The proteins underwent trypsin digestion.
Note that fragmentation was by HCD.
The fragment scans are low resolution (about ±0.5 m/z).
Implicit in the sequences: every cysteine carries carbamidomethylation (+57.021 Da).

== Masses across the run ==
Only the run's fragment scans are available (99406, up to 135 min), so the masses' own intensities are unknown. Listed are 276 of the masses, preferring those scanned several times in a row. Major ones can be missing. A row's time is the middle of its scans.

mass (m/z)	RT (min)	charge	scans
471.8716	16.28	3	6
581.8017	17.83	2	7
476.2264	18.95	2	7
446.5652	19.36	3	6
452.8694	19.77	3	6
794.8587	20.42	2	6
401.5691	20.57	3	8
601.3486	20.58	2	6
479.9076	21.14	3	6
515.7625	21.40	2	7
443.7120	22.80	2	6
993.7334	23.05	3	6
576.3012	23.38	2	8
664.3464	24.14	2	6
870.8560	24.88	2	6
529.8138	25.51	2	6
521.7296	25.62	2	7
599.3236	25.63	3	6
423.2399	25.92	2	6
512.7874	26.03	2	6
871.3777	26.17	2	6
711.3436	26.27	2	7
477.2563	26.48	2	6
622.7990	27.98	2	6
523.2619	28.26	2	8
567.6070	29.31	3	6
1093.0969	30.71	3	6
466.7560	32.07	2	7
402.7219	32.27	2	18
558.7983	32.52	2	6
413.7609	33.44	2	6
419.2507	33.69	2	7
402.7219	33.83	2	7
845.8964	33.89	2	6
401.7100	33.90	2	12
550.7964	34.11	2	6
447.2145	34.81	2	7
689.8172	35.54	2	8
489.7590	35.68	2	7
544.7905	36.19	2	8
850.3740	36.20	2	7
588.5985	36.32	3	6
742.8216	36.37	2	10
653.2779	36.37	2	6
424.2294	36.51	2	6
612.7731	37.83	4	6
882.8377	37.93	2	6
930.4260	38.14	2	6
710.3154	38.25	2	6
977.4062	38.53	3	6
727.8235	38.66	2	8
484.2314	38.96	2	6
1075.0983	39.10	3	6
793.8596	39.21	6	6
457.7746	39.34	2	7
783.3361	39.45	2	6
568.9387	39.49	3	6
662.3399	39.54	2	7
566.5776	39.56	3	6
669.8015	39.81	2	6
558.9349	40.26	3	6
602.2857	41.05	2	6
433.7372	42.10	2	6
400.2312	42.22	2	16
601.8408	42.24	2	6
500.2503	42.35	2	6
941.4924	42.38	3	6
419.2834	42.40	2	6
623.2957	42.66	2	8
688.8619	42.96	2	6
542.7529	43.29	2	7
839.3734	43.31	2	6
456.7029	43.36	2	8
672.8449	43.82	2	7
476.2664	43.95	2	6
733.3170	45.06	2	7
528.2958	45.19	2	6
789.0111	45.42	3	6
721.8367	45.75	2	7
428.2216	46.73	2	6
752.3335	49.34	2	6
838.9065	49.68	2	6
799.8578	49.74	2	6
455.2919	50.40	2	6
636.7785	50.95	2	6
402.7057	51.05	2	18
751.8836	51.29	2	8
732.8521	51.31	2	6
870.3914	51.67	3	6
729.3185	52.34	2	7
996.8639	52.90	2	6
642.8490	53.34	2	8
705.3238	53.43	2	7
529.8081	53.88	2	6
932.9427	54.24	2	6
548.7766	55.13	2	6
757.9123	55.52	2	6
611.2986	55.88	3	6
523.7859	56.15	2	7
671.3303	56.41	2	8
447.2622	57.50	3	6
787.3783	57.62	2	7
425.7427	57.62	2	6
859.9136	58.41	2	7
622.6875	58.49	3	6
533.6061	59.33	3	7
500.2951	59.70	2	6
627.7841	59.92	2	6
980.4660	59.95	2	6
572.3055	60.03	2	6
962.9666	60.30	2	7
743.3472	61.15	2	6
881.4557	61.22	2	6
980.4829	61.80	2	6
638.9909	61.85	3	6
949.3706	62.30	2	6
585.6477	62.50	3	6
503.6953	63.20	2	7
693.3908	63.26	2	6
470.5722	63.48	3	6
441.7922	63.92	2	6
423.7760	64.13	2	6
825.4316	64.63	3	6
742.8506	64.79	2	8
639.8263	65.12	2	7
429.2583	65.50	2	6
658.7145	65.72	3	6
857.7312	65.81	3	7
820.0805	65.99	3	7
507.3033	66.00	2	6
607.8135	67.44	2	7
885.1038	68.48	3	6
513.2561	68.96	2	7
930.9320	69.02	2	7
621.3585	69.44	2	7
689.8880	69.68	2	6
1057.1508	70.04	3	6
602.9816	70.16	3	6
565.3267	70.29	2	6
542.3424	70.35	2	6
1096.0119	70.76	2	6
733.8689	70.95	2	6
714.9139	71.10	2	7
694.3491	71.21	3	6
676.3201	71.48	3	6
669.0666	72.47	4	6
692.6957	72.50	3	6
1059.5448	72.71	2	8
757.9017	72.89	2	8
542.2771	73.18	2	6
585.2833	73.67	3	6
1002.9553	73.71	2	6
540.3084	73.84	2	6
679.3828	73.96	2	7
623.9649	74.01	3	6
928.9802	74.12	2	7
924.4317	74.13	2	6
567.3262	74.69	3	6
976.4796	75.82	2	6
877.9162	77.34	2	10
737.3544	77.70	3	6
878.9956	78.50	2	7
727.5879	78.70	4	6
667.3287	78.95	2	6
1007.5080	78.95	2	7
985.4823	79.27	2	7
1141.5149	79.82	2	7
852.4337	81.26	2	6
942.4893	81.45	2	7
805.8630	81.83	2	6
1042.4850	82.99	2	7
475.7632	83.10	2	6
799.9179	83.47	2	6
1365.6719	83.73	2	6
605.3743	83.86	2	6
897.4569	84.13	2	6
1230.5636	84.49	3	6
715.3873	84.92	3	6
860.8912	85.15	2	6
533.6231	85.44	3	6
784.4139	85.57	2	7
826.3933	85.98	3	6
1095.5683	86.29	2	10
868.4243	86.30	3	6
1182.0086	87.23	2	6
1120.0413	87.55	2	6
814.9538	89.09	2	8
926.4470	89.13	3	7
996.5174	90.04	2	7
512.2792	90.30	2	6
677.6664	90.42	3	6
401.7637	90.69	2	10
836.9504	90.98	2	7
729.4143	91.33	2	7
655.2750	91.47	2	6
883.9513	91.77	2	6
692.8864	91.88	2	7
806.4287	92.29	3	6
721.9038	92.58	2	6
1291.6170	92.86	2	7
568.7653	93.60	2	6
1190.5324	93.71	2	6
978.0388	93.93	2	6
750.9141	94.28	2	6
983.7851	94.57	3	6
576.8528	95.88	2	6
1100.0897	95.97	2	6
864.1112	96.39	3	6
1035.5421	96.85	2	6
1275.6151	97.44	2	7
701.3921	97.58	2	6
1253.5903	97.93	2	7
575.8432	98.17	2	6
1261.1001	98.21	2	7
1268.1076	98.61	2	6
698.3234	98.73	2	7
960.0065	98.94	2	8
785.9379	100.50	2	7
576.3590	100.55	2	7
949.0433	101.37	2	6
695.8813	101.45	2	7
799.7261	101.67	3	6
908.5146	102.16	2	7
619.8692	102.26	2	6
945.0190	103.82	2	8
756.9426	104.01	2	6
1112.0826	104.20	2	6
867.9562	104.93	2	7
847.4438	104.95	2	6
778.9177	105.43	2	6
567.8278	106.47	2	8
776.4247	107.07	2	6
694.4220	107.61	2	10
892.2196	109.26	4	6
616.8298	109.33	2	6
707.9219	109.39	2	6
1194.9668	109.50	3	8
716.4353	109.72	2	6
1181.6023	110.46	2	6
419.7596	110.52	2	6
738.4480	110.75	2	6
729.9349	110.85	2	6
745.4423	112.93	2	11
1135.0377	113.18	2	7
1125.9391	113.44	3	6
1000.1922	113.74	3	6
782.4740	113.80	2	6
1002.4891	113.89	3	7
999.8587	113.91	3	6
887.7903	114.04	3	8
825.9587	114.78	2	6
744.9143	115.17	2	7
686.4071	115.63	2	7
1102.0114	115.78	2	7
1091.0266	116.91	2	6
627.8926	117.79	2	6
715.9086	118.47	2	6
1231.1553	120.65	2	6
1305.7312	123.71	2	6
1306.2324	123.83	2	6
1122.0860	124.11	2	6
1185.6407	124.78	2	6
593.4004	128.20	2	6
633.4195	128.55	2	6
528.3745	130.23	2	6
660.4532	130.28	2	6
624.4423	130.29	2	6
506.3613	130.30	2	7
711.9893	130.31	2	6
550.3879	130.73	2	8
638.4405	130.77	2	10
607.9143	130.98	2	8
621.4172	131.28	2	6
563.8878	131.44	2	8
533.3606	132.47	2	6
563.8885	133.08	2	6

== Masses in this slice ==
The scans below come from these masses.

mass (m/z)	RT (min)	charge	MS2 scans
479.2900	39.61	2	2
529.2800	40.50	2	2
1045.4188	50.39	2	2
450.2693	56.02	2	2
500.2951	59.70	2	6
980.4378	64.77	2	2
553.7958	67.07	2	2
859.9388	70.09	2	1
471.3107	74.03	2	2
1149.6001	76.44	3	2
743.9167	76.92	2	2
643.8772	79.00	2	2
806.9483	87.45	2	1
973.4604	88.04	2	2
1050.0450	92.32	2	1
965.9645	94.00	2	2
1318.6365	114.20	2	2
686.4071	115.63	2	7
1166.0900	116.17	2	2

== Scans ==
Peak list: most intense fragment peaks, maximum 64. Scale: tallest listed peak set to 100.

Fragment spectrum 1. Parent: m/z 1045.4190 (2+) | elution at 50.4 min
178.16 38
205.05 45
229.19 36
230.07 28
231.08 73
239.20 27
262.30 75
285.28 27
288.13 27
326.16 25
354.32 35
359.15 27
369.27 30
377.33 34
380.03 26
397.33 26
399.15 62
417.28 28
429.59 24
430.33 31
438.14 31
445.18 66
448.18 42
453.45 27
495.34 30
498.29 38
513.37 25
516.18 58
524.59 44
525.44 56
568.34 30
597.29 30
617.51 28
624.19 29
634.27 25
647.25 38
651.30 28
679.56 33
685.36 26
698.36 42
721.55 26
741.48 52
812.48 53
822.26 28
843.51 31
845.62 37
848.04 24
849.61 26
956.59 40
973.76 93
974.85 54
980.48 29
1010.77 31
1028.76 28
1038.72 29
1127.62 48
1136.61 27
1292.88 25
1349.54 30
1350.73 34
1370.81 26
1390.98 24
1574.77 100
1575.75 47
Annotated peaks:
* 205.05 = y2 +GE
* 448.18 = y5 +AGD
* 634.27 = y7 +GE
* 1349.54 = y14
* 1574.77 = y17 +PGA
* 231.08 = b2 +TE
* 445.18 = b4 +VD
* 516.18 = b5 +A
* 359.15 = y4-H2O
* 498.29 = b5-H2O
* 417.28 = a4
* 1575.75 = y17 13C
Plausible peptides: {"TEVDAPGAGPDTTDEGEAGDGE": "strong, 90%"}

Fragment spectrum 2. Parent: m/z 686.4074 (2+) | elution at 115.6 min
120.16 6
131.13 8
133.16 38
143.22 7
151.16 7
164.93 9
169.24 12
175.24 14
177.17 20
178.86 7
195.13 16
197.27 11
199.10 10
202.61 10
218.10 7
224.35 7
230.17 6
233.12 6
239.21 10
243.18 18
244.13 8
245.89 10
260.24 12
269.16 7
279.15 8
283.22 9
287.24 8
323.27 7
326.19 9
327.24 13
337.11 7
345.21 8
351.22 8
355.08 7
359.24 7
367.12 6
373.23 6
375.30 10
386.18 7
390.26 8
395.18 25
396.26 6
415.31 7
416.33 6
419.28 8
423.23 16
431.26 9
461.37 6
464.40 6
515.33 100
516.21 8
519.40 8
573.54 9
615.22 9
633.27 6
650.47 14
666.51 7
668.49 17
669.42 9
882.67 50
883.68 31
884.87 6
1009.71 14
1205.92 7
Annotated peaks:
* 175.24 = y1 +R
* 573.54 = y5
* 882.67 = y8 +PVI
* 243.18 = b2 +EL
* 390.26 = b3 +F
* 461.37 = a4
* 120.16 = imm(F)
* 883.68 = y8 13C
Plausible peptides: {"ELFVPVIGDIIR selected as M+1": "moderate, 80%"}

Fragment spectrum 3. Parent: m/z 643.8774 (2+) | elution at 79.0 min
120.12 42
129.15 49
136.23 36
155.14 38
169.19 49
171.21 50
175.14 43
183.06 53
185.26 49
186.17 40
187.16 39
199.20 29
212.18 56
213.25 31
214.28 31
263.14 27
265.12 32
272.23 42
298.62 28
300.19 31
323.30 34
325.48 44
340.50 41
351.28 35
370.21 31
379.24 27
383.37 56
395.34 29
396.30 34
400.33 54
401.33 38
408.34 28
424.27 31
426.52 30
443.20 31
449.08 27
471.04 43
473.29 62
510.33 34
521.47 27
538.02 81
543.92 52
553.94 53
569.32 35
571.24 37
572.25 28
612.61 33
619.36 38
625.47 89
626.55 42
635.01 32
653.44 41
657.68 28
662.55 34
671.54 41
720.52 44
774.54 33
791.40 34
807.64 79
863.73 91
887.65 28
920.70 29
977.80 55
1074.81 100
Annotated peaks:
* 175.14 = y1 +R
* 272.23 = y2 +P
* 619.36 = y5 +LYA
* 720.52 = y6 +T
* 807.64 = y7 +S
* 920.70 = y8 +L
* 977.80 = y9 +G
* 1074.81 = y10 +P
* 538.02 = y10²⁺
* 395.34 = y7-H2O²⁺
* 185.26 = a2
* 635.01 = prec-H2O²⁺
* 136.23 = imm(Y)
Plausible peptides: {"LVPGLSTLYAPR": "very strong, 99%"}

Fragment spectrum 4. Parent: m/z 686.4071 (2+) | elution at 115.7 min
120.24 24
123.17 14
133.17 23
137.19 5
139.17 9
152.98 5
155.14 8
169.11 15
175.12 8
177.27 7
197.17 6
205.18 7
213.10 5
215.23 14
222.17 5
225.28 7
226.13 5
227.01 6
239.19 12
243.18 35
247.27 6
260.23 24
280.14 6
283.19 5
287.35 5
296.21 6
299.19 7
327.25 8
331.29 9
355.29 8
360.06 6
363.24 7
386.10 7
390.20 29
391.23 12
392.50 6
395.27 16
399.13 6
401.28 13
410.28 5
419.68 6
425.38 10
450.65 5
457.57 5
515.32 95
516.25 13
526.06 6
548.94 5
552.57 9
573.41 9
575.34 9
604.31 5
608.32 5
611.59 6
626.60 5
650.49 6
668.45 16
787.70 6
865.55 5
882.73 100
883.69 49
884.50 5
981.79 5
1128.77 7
Annotated peaks:
* 175.12 = y1 +R
* 401.28 = y3 +II
* 573.41 = y5 +GD
* 882.73 = y8 +PVI
* 1128.77 = y10 +FV
* 243.18 = b2 +EL
* 390.20 = b3 +F
* 668.45 = y6-H2O
* 865.55 = y8-NH3
* 225.28 = b2-H2O
* 215.23 = a2
* 120.24 = imm(F)
* 883.69 = y8 13C
Plausible peptides: {"ELFVPVIGDIIR selected as M+1": "very strong, 99%"}

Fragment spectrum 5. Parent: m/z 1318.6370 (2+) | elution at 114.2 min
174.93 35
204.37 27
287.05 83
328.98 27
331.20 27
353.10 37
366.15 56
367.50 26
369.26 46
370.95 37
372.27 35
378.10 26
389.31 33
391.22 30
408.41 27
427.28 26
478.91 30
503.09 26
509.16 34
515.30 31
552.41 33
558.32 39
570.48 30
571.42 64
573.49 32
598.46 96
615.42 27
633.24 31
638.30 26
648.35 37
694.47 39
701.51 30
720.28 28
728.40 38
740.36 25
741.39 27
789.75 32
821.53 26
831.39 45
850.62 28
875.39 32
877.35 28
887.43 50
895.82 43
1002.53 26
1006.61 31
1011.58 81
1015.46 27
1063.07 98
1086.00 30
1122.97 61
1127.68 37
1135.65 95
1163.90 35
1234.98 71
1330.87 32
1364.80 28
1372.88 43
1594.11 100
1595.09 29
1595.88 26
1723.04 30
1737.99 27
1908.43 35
Annotated peaks:
* 174.93 = y1 +R
* 573.49 = y6
* 701.51 = y7 +Q
* 887.43 = y9 +GE
* 1135.65 = y11 +FT
* 1234.98 = y12 +V
* 1594.11 = y15 +PFD
* 1723.04 = y16 +E
* 372.27 = b5
* 598.46 = b7 +LL
* 570.48 = a7
* 1595.09 = y15 13C
Plausible peptides: {"GAGGELLESVEPFDVFTGEQVGAGNR selected as M+1": "strong, 90%"}

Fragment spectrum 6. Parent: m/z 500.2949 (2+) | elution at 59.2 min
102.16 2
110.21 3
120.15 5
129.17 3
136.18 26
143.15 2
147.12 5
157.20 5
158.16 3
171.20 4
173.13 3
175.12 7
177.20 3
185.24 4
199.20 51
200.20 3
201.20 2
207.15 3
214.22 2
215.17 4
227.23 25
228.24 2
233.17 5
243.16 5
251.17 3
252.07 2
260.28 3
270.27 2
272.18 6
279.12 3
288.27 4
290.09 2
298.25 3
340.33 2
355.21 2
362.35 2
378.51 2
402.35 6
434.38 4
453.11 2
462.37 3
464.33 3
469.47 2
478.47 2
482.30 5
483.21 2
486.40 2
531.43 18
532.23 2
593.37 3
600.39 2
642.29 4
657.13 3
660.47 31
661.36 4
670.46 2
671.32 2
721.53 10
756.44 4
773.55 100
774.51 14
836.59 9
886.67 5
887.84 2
Annotated peaks:
* 175.12 = y1 +R
* 288.27 = y2 +L
* 402.35 = y3 +N
* 531.43 = y4 +E
* 660.47 = y5 +E
* 773.55 = y6 +L
* 886.67 = y7 +I
* 227.23 = b2 +LI
* 340.33 = b3 +L
* 469.47 = b4 +E
* 157.20 = y1-H2O
* 270.27 = y2-H2O
* 199.20 = a2
* 532.23 = y4 13C
* 661.36 = y5 13C
* 774.51 = y6 13C
* 887.84 = y7 13C
Plausible peptides: {"LILEENLR": "very strong, 99%"}

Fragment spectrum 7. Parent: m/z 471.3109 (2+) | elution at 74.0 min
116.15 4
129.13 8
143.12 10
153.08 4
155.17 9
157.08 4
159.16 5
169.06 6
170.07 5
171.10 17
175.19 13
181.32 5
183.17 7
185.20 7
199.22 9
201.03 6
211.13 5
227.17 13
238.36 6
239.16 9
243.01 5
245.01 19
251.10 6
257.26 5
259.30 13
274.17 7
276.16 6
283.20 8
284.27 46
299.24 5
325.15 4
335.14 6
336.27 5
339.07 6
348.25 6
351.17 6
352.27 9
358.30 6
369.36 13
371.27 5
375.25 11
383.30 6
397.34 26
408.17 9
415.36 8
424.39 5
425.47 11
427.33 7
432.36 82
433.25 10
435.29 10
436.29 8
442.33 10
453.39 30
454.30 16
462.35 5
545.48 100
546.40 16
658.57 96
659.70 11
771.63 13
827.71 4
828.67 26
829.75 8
Annotated peaks:
* 175.19 = y1 +R
* 276.16 = y2 +T
* 375.25 = y3 +V
* 432.36 = y4 +G
* 545.48 = y5 +L
* 658.57 = y6 +L
* 771.63 = y7 +I
* 828.67 = y8 +G
* 171.10 = b2 +LG
* 284.27 = b3 +I
* 397.34 = b4 +L
* 259.30 = y2-NH3
* 358.30 = y3-NH3
* 143.12 = a2
* 369.36 = a4
* 462.35 = prec-H2O²⁺
* 433.25 = y4 13C
* 546.40 = y5 13C
* 659.70 = y6 13C
* 829.75 = y8 13C
Plausible peptides: {"LGILLGVTR": "very strong, 99%"}

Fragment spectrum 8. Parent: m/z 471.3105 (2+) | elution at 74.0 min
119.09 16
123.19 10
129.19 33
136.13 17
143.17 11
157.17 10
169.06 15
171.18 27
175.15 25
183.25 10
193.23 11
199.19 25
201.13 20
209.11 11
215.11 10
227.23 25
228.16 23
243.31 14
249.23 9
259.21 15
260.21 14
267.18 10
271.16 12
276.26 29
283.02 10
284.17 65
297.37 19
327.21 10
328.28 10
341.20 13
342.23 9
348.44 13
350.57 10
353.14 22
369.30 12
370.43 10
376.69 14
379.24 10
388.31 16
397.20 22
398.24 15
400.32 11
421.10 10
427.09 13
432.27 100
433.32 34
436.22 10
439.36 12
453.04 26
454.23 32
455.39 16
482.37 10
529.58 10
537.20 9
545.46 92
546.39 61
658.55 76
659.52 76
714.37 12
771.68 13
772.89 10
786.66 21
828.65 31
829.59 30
The same precursor as scan 7 and at about the same time. The peaks in common include that scan's b4, y1, y2, y4, y5, y6, y7 and y8.
Annotated peaks:
* 175.15 = y1 +R
* 276.26 = y2 +T
* 432.27 = y4 +GV
* 545.46 = y5 +L
* 658.55 = y6 +L
* 771.68 = y7 +I
* 828.65 = y8 +G
* 171.18 = b2 +LG
* 284.17 = b3 +I
* 397.20 = b4 +L
* 157.17 = y1-H2O
* 259.21 = y2-NH3
* 379.24 = b4-H2O
* 143.17 = a2
* 433.32 = y4 13C
Plausible peptides: {"LGILLGVTR": "very strong, 99%"}

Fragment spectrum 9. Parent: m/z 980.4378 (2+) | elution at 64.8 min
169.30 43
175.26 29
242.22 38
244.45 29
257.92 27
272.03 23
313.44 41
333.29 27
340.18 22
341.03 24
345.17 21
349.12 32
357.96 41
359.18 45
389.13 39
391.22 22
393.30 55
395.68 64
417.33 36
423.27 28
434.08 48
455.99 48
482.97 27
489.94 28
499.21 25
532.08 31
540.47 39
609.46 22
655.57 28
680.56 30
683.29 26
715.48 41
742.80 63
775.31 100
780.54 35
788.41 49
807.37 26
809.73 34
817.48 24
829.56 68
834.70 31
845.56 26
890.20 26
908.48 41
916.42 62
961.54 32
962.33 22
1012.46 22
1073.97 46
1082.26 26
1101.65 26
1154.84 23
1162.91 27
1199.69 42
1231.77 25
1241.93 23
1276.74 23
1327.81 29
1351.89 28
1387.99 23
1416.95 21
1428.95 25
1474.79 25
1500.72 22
Annotated peaks:
* 175.26 = y1 +R
* 389.13 = y3 +DV
* 680.56 = y6 +YAG
* 908.48 = y8 +DL
* 1474.79 = y14
* 357.96 = b4
* 807.37 = b8
* 499.21 = y5-H2O
* 340.18 = b4-H2O
* 341.03 = b4-NH3
Plausible peptides: {"NAGDQSFSGSTDLYAGDVR": "strong, 90%"}

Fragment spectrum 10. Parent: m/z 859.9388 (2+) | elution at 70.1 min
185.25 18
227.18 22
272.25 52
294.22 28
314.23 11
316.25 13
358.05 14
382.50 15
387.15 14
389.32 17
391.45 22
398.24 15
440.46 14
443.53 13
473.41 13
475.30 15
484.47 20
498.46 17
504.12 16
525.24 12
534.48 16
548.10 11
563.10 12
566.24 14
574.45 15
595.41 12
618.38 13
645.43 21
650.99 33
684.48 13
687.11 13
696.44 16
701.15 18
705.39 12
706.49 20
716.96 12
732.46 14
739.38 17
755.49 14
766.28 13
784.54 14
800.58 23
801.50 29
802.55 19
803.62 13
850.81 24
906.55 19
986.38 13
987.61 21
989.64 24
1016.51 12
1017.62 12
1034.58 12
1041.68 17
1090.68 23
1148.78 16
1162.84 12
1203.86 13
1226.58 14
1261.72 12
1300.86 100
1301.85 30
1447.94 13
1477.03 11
Annotated peaks:
* 475.30 = y4
* 732.46 = y6 +QE
* 989.64 = y8 +QE
* 1090.68 = y9 +T
* 1203.86 = y10 +L
* 1300.86 = y11 +P
* 650.99 = y11²⁺
* 1447.94 = y12 +F
* 272.25 = b3 +SAL
* 987.61 = b9
* 498.46 = b5-H2O
* 391.45 = a4
* 1301.85 = y11 13C
Plausible peptides: {"SALFPLTQEQEQTAR": "very strong, 99%"}

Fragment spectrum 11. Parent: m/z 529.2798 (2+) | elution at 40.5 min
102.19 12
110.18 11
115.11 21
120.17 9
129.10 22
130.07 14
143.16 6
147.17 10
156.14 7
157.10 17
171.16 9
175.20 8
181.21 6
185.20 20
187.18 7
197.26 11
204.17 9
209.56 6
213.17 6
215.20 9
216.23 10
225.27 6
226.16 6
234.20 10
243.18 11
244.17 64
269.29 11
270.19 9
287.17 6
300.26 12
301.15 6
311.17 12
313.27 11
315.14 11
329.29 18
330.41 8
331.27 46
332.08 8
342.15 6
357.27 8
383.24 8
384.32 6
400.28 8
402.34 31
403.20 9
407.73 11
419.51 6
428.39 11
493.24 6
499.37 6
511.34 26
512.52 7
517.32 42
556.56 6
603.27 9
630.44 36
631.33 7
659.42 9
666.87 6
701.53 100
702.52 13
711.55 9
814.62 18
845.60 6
Annotated peaks:
* 147.17 = y1 +K
* 234.20 = y2 +S
* 331.27 = y3 +P
* 402.34 = y4 +A
* 517.32 = y5 +D
* 630.44 = y6 +L
* 701.53 = y7 +A
* 814.62 = y8 +I
* 407.73 = y8²⁺
* 115.11 = b2 +GG
* 244.17 = b3 +E
* 357.27 = b4 +I
* 428.39 = b5 +A
* 129.10 = y1-H2O
* 313.27 = y3-H2O
* 499.37 = y5-H2O
* 329.29 = a4
* 400.28 = a5
* 216.23 = a3 or y2-H2O
* 403.20 = y4 13C
* 631.33 = y6 13C
* 702.52 = y7 13C
Plausible peptides: {"GGEIALDAPSK": "very strong, 99%"}

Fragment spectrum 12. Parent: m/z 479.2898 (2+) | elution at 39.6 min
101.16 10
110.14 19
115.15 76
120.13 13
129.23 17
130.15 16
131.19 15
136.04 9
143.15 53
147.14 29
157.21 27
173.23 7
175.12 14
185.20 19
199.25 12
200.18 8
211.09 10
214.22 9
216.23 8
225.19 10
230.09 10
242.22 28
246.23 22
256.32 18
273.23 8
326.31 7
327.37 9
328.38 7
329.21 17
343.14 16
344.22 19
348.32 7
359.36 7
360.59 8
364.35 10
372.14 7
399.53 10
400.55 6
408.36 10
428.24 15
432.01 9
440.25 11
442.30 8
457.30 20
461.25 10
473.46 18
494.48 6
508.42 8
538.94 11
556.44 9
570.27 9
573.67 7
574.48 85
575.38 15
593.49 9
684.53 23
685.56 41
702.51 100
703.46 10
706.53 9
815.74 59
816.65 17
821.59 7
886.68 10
Annotated peaks:
* 147.14 = y1 +K
* 246.23 = y2 +V
* 359.36 = y3 +L
* 473.46 = y4 +N
* 574.48 = y5 +T
* 702.51 = y6 +Q
* 815.74 = y7 +L
* 408.36 = y7²⁺
* 886.68 = y8 +A
* 143.15 = b2 +AA
* 256.32 = b3 +L
* 129.23 = y1-H2O
* 556.44 = y5-H2O
* 115.15 = a2
* 684.53 = y6-H2O or a7
* 575.38 = y5 13C
* 703.46 = y6 13C
* 816.65 = y7 13C
Plausible peptides: {"AALQTNLVK": "very strong, 99%"}

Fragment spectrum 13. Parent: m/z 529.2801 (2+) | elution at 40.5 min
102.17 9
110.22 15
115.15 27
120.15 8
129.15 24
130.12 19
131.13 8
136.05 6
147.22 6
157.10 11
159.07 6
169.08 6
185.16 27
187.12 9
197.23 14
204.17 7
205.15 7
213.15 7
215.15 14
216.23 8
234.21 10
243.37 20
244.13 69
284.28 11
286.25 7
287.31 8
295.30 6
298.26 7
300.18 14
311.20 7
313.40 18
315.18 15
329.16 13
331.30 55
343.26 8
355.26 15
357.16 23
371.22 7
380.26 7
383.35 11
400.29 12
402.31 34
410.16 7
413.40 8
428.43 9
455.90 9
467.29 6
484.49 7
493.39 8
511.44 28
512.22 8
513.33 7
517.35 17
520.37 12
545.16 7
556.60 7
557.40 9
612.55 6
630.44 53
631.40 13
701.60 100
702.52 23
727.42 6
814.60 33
Same precursor as scan 11 and at about the same time. Shared peaks include that scan's y1, y2, y3, y4, y5, y6, y7 and y8.
Annotated peaks:
* 147.22 = y1 +K
* 234.21 = y2 +S
* 331.30 = y3 +P
* 402.31 = y4 +A
* 517.35 = y5 +D
* 630.44 = y6 +L
* 701.60 = y7 +A
* 814.60 = y8 +I
* 115.15 = b2 +GG
* 244.13 = b3 +E
* 357.16 = b4 +I
* 428.43 = b5 +A
* 727.42 = b8 +LDA
* 129.15 = y1-H2O
* 612.55 = y6-H2O
* 400.29 = a5
* 520.37 = prec-H2O²⁺
* 631.40 = y6 13C
* 702.52 = y7 13C
Plausible peptides: {"GGEIALDAPSK": "very strong, 99%"}

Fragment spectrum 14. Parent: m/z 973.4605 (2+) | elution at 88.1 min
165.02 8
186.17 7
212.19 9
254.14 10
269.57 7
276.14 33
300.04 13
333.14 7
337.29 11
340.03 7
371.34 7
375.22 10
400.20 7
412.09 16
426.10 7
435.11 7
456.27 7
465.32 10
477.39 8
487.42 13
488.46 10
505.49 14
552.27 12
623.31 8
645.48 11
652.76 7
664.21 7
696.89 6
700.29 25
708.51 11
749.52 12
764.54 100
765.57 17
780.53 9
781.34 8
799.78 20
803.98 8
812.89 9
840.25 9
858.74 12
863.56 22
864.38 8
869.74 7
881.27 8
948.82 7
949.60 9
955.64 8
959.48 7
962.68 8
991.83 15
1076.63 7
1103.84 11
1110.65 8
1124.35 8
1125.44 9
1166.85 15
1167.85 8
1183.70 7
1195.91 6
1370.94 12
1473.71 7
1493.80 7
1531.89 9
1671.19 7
Annotated peaks:
* 465.32 = y4
* 552.27 = y5 +S
* 764.54 = y7 +PD
* 863.56 = y8 +V
* 962.68 = y9 +V
* 1166.85 = y11 +GF
* 1370.94 = y13 +GF
* 1671.19 = y17
* 276.14 = b2 +FQ
* 505.49 = b5 +ASA
* 780.53 = b8 +AGF
* 186.17 = y2-H2O
* 487.42 = b5-H2O
* 477.39 = a5
* 765.57 = y7 13C
* 864.38 = y8 13C
* 1167.85 = y11 13C
Plausible peptides: {"FQASAAGFGFVVPDSNM(ox)GK": "very strong, 99%"}

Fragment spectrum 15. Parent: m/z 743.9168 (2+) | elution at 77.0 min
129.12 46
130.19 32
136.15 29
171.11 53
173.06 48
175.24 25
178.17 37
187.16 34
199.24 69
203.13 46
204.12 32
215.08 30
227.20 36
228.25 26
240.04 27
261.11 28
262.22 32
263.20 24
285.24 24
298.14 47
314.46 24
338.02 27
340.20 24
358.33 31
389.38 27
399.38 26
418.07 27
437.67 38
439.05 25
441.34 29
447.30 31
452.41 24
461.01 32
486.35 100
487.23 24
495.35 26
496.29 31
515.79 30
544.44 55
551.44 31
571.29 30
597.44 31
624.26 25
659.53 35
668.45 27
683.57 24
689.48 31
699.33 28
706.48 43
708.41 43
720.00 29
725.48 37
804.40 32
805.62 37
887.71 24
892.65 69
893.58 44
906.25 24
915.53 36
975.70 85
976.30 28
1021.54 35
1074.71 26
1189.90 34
Annotated peaks:
* 389.38 = y4
* 486.35 = y5 +P
* 706.48 = y7 +GY
* 805.62 = y8 +V
* 975.70 = y10 +GL
* 1074.71 = y11 +V
* 1189.90 = y12 +D
* 227.20 = b2 +LI
* 298.14 = b3 +A
* 129.12 = y1-H2O
* 551.44 = b6-H2O
* 199.24 = a2
* 136.15 = imm(Y)
* 487.23 = y5 13C
Plausible peptides: {"LIADVGLVGYPNAGK": "very strong, 99%"}

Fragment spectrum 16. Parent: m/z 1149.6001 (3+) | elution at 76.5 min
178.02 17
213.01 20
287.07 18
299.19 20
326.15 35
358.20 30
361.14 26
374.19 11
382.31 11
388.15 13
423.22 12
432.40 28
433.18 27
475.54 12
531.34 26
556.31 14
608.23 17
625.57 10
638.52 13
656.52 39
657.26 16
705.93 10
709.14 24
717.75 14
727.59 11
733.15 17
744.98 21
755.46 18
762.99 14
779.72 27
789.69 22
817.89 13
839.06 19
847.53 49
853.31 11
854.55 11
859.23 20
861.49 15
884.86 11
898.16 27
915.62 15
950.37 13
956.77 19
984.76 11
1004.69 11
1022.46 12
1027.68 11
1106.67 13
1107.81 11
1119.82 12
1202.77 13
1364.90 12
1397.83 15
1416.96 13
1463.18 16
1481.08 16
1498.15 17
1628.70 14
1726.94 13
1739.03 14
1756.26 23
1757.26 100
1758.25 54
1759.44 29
Annotated peaks: -
Plausible peptides: no confident match

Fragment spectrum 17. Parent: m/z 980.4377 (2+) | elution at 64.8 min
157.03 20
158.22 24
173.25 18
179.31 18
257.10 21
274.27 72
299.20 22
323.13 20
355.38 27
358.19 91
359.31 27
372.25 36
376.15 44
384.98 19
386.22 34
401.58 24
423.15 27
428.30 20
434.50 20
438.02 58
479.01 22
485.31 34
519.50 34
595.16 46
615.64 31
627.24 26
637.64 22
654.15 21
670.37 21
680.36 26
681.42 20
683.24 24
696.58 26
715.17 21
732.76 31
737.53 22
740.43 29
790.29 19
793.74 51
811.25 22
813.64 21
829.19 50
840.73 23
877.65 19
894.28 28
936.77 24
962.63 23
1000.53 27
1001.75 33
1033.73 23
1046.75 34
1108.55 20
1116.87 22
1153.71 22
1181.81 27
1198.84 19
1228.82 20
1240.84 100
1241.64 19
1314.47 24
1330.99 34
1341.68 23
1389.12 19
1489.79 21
Annotated peaks:
* 274.27 = y2 +VR
* 680.36 = y6
* 793.74 = y7 +L
* 1153.71 = y11
* 1240.84 = y12 +S
* 358.19 = b4
* 428.30 = y4-H2O
* 790.29 = b8-NH3
* 158.22 = a2 or y1-NH3
* 359.31 = b4 13C
Plausible peptides: {"NAGDQSFSGSTDLYAGDVR": "strong, 90%"}

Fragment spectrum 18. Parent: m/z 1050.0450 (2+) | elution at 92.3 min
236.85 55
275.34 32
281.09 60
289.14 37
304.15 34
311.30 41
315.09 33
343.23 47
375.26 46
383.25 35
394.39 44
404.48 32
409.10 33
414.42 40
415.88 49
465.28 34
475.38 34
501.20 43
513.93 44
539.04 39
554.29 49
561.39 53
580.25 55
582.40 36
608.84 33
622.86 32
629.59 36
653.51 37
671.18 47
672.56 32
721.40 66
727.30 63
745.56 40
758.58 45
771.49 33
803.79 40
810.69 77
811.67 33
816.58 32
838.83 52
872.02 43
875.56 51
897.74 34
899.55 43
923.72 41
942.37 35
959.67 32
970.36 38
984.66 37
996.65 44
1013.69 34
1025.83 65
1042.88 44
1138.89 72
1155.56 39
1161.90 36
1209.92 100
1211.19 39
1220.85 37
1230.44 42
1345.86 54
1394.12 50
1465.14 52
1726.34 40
Annotated peaks:
* 810.69 = y8
* 923.72 = y9 +L
* 1138.89 = y11 +NT
* 1209.92 = y12 +A
* 1394.12 = y14 +AL
* 1465.14 = y15 +A
* 811.67 = y8 13C
Plausible peptides: {"SADSASDAALANTLPGGLLTPR selected as M+1": "moderate, 65%"}

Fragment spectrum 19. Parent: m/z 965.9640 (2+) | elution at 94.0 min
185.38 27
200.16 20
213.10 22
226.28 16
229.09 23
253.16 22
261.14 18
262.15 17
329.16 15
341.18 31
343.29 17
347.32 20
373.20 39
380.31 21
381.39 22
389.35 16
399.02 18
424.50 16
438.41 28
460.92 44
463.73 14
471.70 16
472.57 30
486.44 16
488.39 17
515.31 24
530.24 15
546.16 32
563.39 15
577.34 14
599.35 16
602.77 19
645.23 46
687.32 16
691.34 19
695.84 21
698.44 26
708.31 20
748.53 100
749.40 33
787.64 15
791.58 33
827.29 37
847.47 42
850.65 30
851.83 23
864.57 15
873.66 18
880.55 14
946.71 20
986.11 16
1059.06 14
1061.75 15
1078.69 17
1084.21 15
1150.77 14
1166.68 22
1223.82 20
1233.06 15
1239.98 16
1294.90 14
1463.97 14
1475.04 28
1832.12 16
Annotated peaks:
* 748.53 = y7
* 847.47 = y8 +V
* 946.71 = y9 +V
* 1150.77 = y11 +GF
* 347.32 = b3 +FQA
* 329.16 = b3-H2O
* 488.39 = b5-NH3
* 749.40 = y7 13C
Plausible peptides: {"FQASAAGFGFVVPDSNMGK selected as M+1": "weak, 55%"}

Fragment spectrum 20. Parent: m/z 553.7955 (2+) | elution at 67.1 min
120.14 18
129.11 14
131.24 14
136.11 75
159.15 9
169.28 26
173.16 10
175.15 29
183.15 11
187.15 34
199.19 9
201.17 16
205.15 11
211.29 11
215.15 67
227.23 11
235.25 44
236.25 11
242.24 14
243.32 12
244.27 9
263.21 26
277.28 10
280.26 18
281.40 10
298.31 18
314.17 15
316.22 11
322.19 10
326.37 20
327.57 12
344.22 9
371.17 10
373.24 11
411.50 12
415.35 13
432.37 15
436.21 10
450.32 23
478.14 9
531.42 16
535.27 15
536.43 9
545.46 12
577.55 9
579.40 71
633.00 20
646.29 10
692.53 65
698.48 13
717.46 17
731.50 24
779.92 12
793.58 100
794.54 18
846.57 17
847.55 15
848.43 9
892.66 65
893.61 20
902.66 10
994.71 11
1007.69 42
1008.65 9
Annotated peaks:
* 175.15 = y1 +R
* 322.19 = y2 +F
* 450.32 = y3 +Q
* 579.40 = y4 +E
* 692.53 = y5 +L
* 793.58 = y6 +T
* 892.66 = y7 +V
* 1007.69 = y8 +D
* 215.15 = b2 +VD
* 314.17 = b3 +V
* 415.35 = b4 +T
* 432.37 = y3-H2O
* 187.15 = a2
* 120.14 = imm(F)
* 794.54 = y6 13C
* 893.61 = y7 13C
* 1008.65 = y8 13C
Plausible peptides: {"VDVTLEQFR": "very strong, 99%"}

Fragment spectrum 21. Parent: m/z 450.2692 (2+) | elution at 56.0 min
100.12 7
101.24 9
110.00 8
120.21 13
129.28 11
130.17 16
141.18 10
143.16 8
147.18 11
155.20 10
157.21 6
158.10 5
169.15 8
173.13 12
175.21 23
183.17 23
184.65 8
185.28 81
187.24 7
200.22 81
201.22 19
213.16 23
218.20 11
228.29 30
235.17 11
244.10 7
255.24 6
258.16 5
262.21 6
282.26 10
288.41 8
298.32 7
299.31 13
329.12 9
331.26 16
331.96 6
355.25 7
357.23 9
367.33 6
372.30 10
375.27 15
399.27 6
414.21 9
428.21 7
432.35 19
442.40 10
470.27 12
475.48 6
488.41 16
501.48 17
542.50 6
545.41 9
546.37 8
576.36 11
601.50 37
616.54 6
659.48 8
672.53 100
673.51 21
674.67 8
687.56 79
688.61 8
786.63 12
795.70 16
Annotated peaks:
* 175.21 = y1 +R
* 288.41 = y2 +L
* 601.50 = y5 +EAL
* 672.53 = y6 +A
* 786.63 = y7 +N
* 228.29 = b2 +LN
* 299.31 = b3 +A
* 428.21 = b4 +E
* 157.21 = y1-H2O
* 282.26 = b3-NH3
* 200.22 = a2
* 673.51 = y6 13C
Plausible peptides: {"LNAEALLR": "strong, 90%"}

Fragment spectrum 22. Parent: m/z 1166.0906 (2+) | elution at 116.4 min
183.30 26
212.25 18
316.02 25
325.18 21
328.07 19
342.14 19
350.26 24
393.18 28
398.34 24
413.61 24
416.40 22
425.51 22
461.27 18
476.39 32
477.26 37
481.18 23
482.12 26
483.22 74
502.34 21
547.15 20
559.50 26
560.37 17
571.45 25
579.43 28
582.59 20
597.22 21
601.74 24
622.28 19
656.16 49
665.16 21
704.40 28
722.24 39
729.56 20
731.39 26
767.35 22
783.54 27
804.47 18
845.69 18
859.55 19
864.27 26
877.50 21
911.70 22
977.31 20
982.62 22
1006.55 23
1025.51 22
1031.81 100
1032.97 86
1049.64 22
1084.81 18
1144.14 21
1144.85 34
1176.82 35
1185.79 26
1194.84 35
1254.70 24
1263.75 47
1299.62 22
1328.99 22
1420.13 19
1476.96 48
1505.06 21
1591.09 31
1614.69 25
Annotated peaks: -
Plausible peptides: not identified

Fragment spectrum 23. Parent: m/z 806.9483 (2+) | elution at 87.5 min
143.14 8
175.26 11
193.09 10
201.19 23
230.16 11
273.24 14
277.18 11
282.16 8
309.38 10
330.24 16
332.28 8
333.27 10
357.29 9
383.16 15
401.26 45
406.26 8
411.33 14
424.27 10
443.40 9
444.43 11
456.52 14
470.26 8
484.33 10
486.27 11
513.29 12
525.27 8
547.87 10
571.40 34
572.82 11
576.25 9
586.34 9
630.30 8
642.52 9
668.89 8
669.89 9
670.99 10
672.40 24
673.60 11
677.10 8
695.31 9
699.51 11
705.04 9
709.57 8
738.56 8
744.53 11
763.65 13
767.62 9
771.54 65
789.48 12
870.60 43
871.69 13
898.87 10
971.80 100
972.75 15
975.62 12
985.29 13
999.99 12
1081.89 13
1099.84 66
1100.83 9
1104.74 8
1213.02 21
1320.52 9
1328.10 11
Annotated peaks:
* 175.26 = y1 +R
* 571.40 = y5
* 672.40 = y6 +T
* 771.54 = y7 +V
* 870.60 = y8 +V
* 971.80 = y9 +T
* 1099.84 = y10 +Q
* 401.26 = b4
* 642.52 = b6 +LQ
* 871.69 = y8 13C
* 972.75 = y9 13C
* 1100.83 = y10 13C
Plausible peptides: {"ATLDLQTVVTPEGLR": "very strong, 99%"}

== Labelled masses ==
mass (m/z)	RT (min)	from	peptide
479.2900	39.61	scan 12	AALQTNLVK
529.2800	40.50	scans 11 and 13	GGEIALDAPSK
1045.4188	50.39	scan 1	TEVDAPGAGPDTTDEGEAGDGE
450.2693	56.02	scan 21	LNAEALLR
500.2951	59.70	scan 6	LILEENLR
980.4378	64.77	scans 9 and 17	NAGDQSFSGSTDLYAGDVR
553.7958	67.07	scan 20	VDVTLEQFR
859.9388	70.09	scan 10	SALFPLTQEQEQTAR
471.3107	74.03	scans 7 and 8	LGILLGVTR
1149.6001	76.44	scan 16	no label
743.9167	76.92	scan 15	LIADVGLVGYPNAGK
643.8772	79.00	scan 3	LVPGLSTLYAPR
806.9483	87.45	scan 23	ATLDLQTVVTPEGLR
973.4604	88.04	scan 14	FQASAAGFGFVVPDSNM(ox)GK
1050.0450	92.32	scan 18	SADSASDAALANTLPGGLLTPR selected as M+1 (uncertain)
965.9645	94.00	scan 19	FQASAAGFGFVVPDSNMGK selected as M+1 (uncertain)
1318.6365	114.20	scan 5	GAGGELLESVEPFDVFTGEQVGAGNR selected as M+1
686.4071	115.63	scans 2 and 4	ELFVPVIGDIIR selected as M+1
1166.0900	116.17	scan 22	no label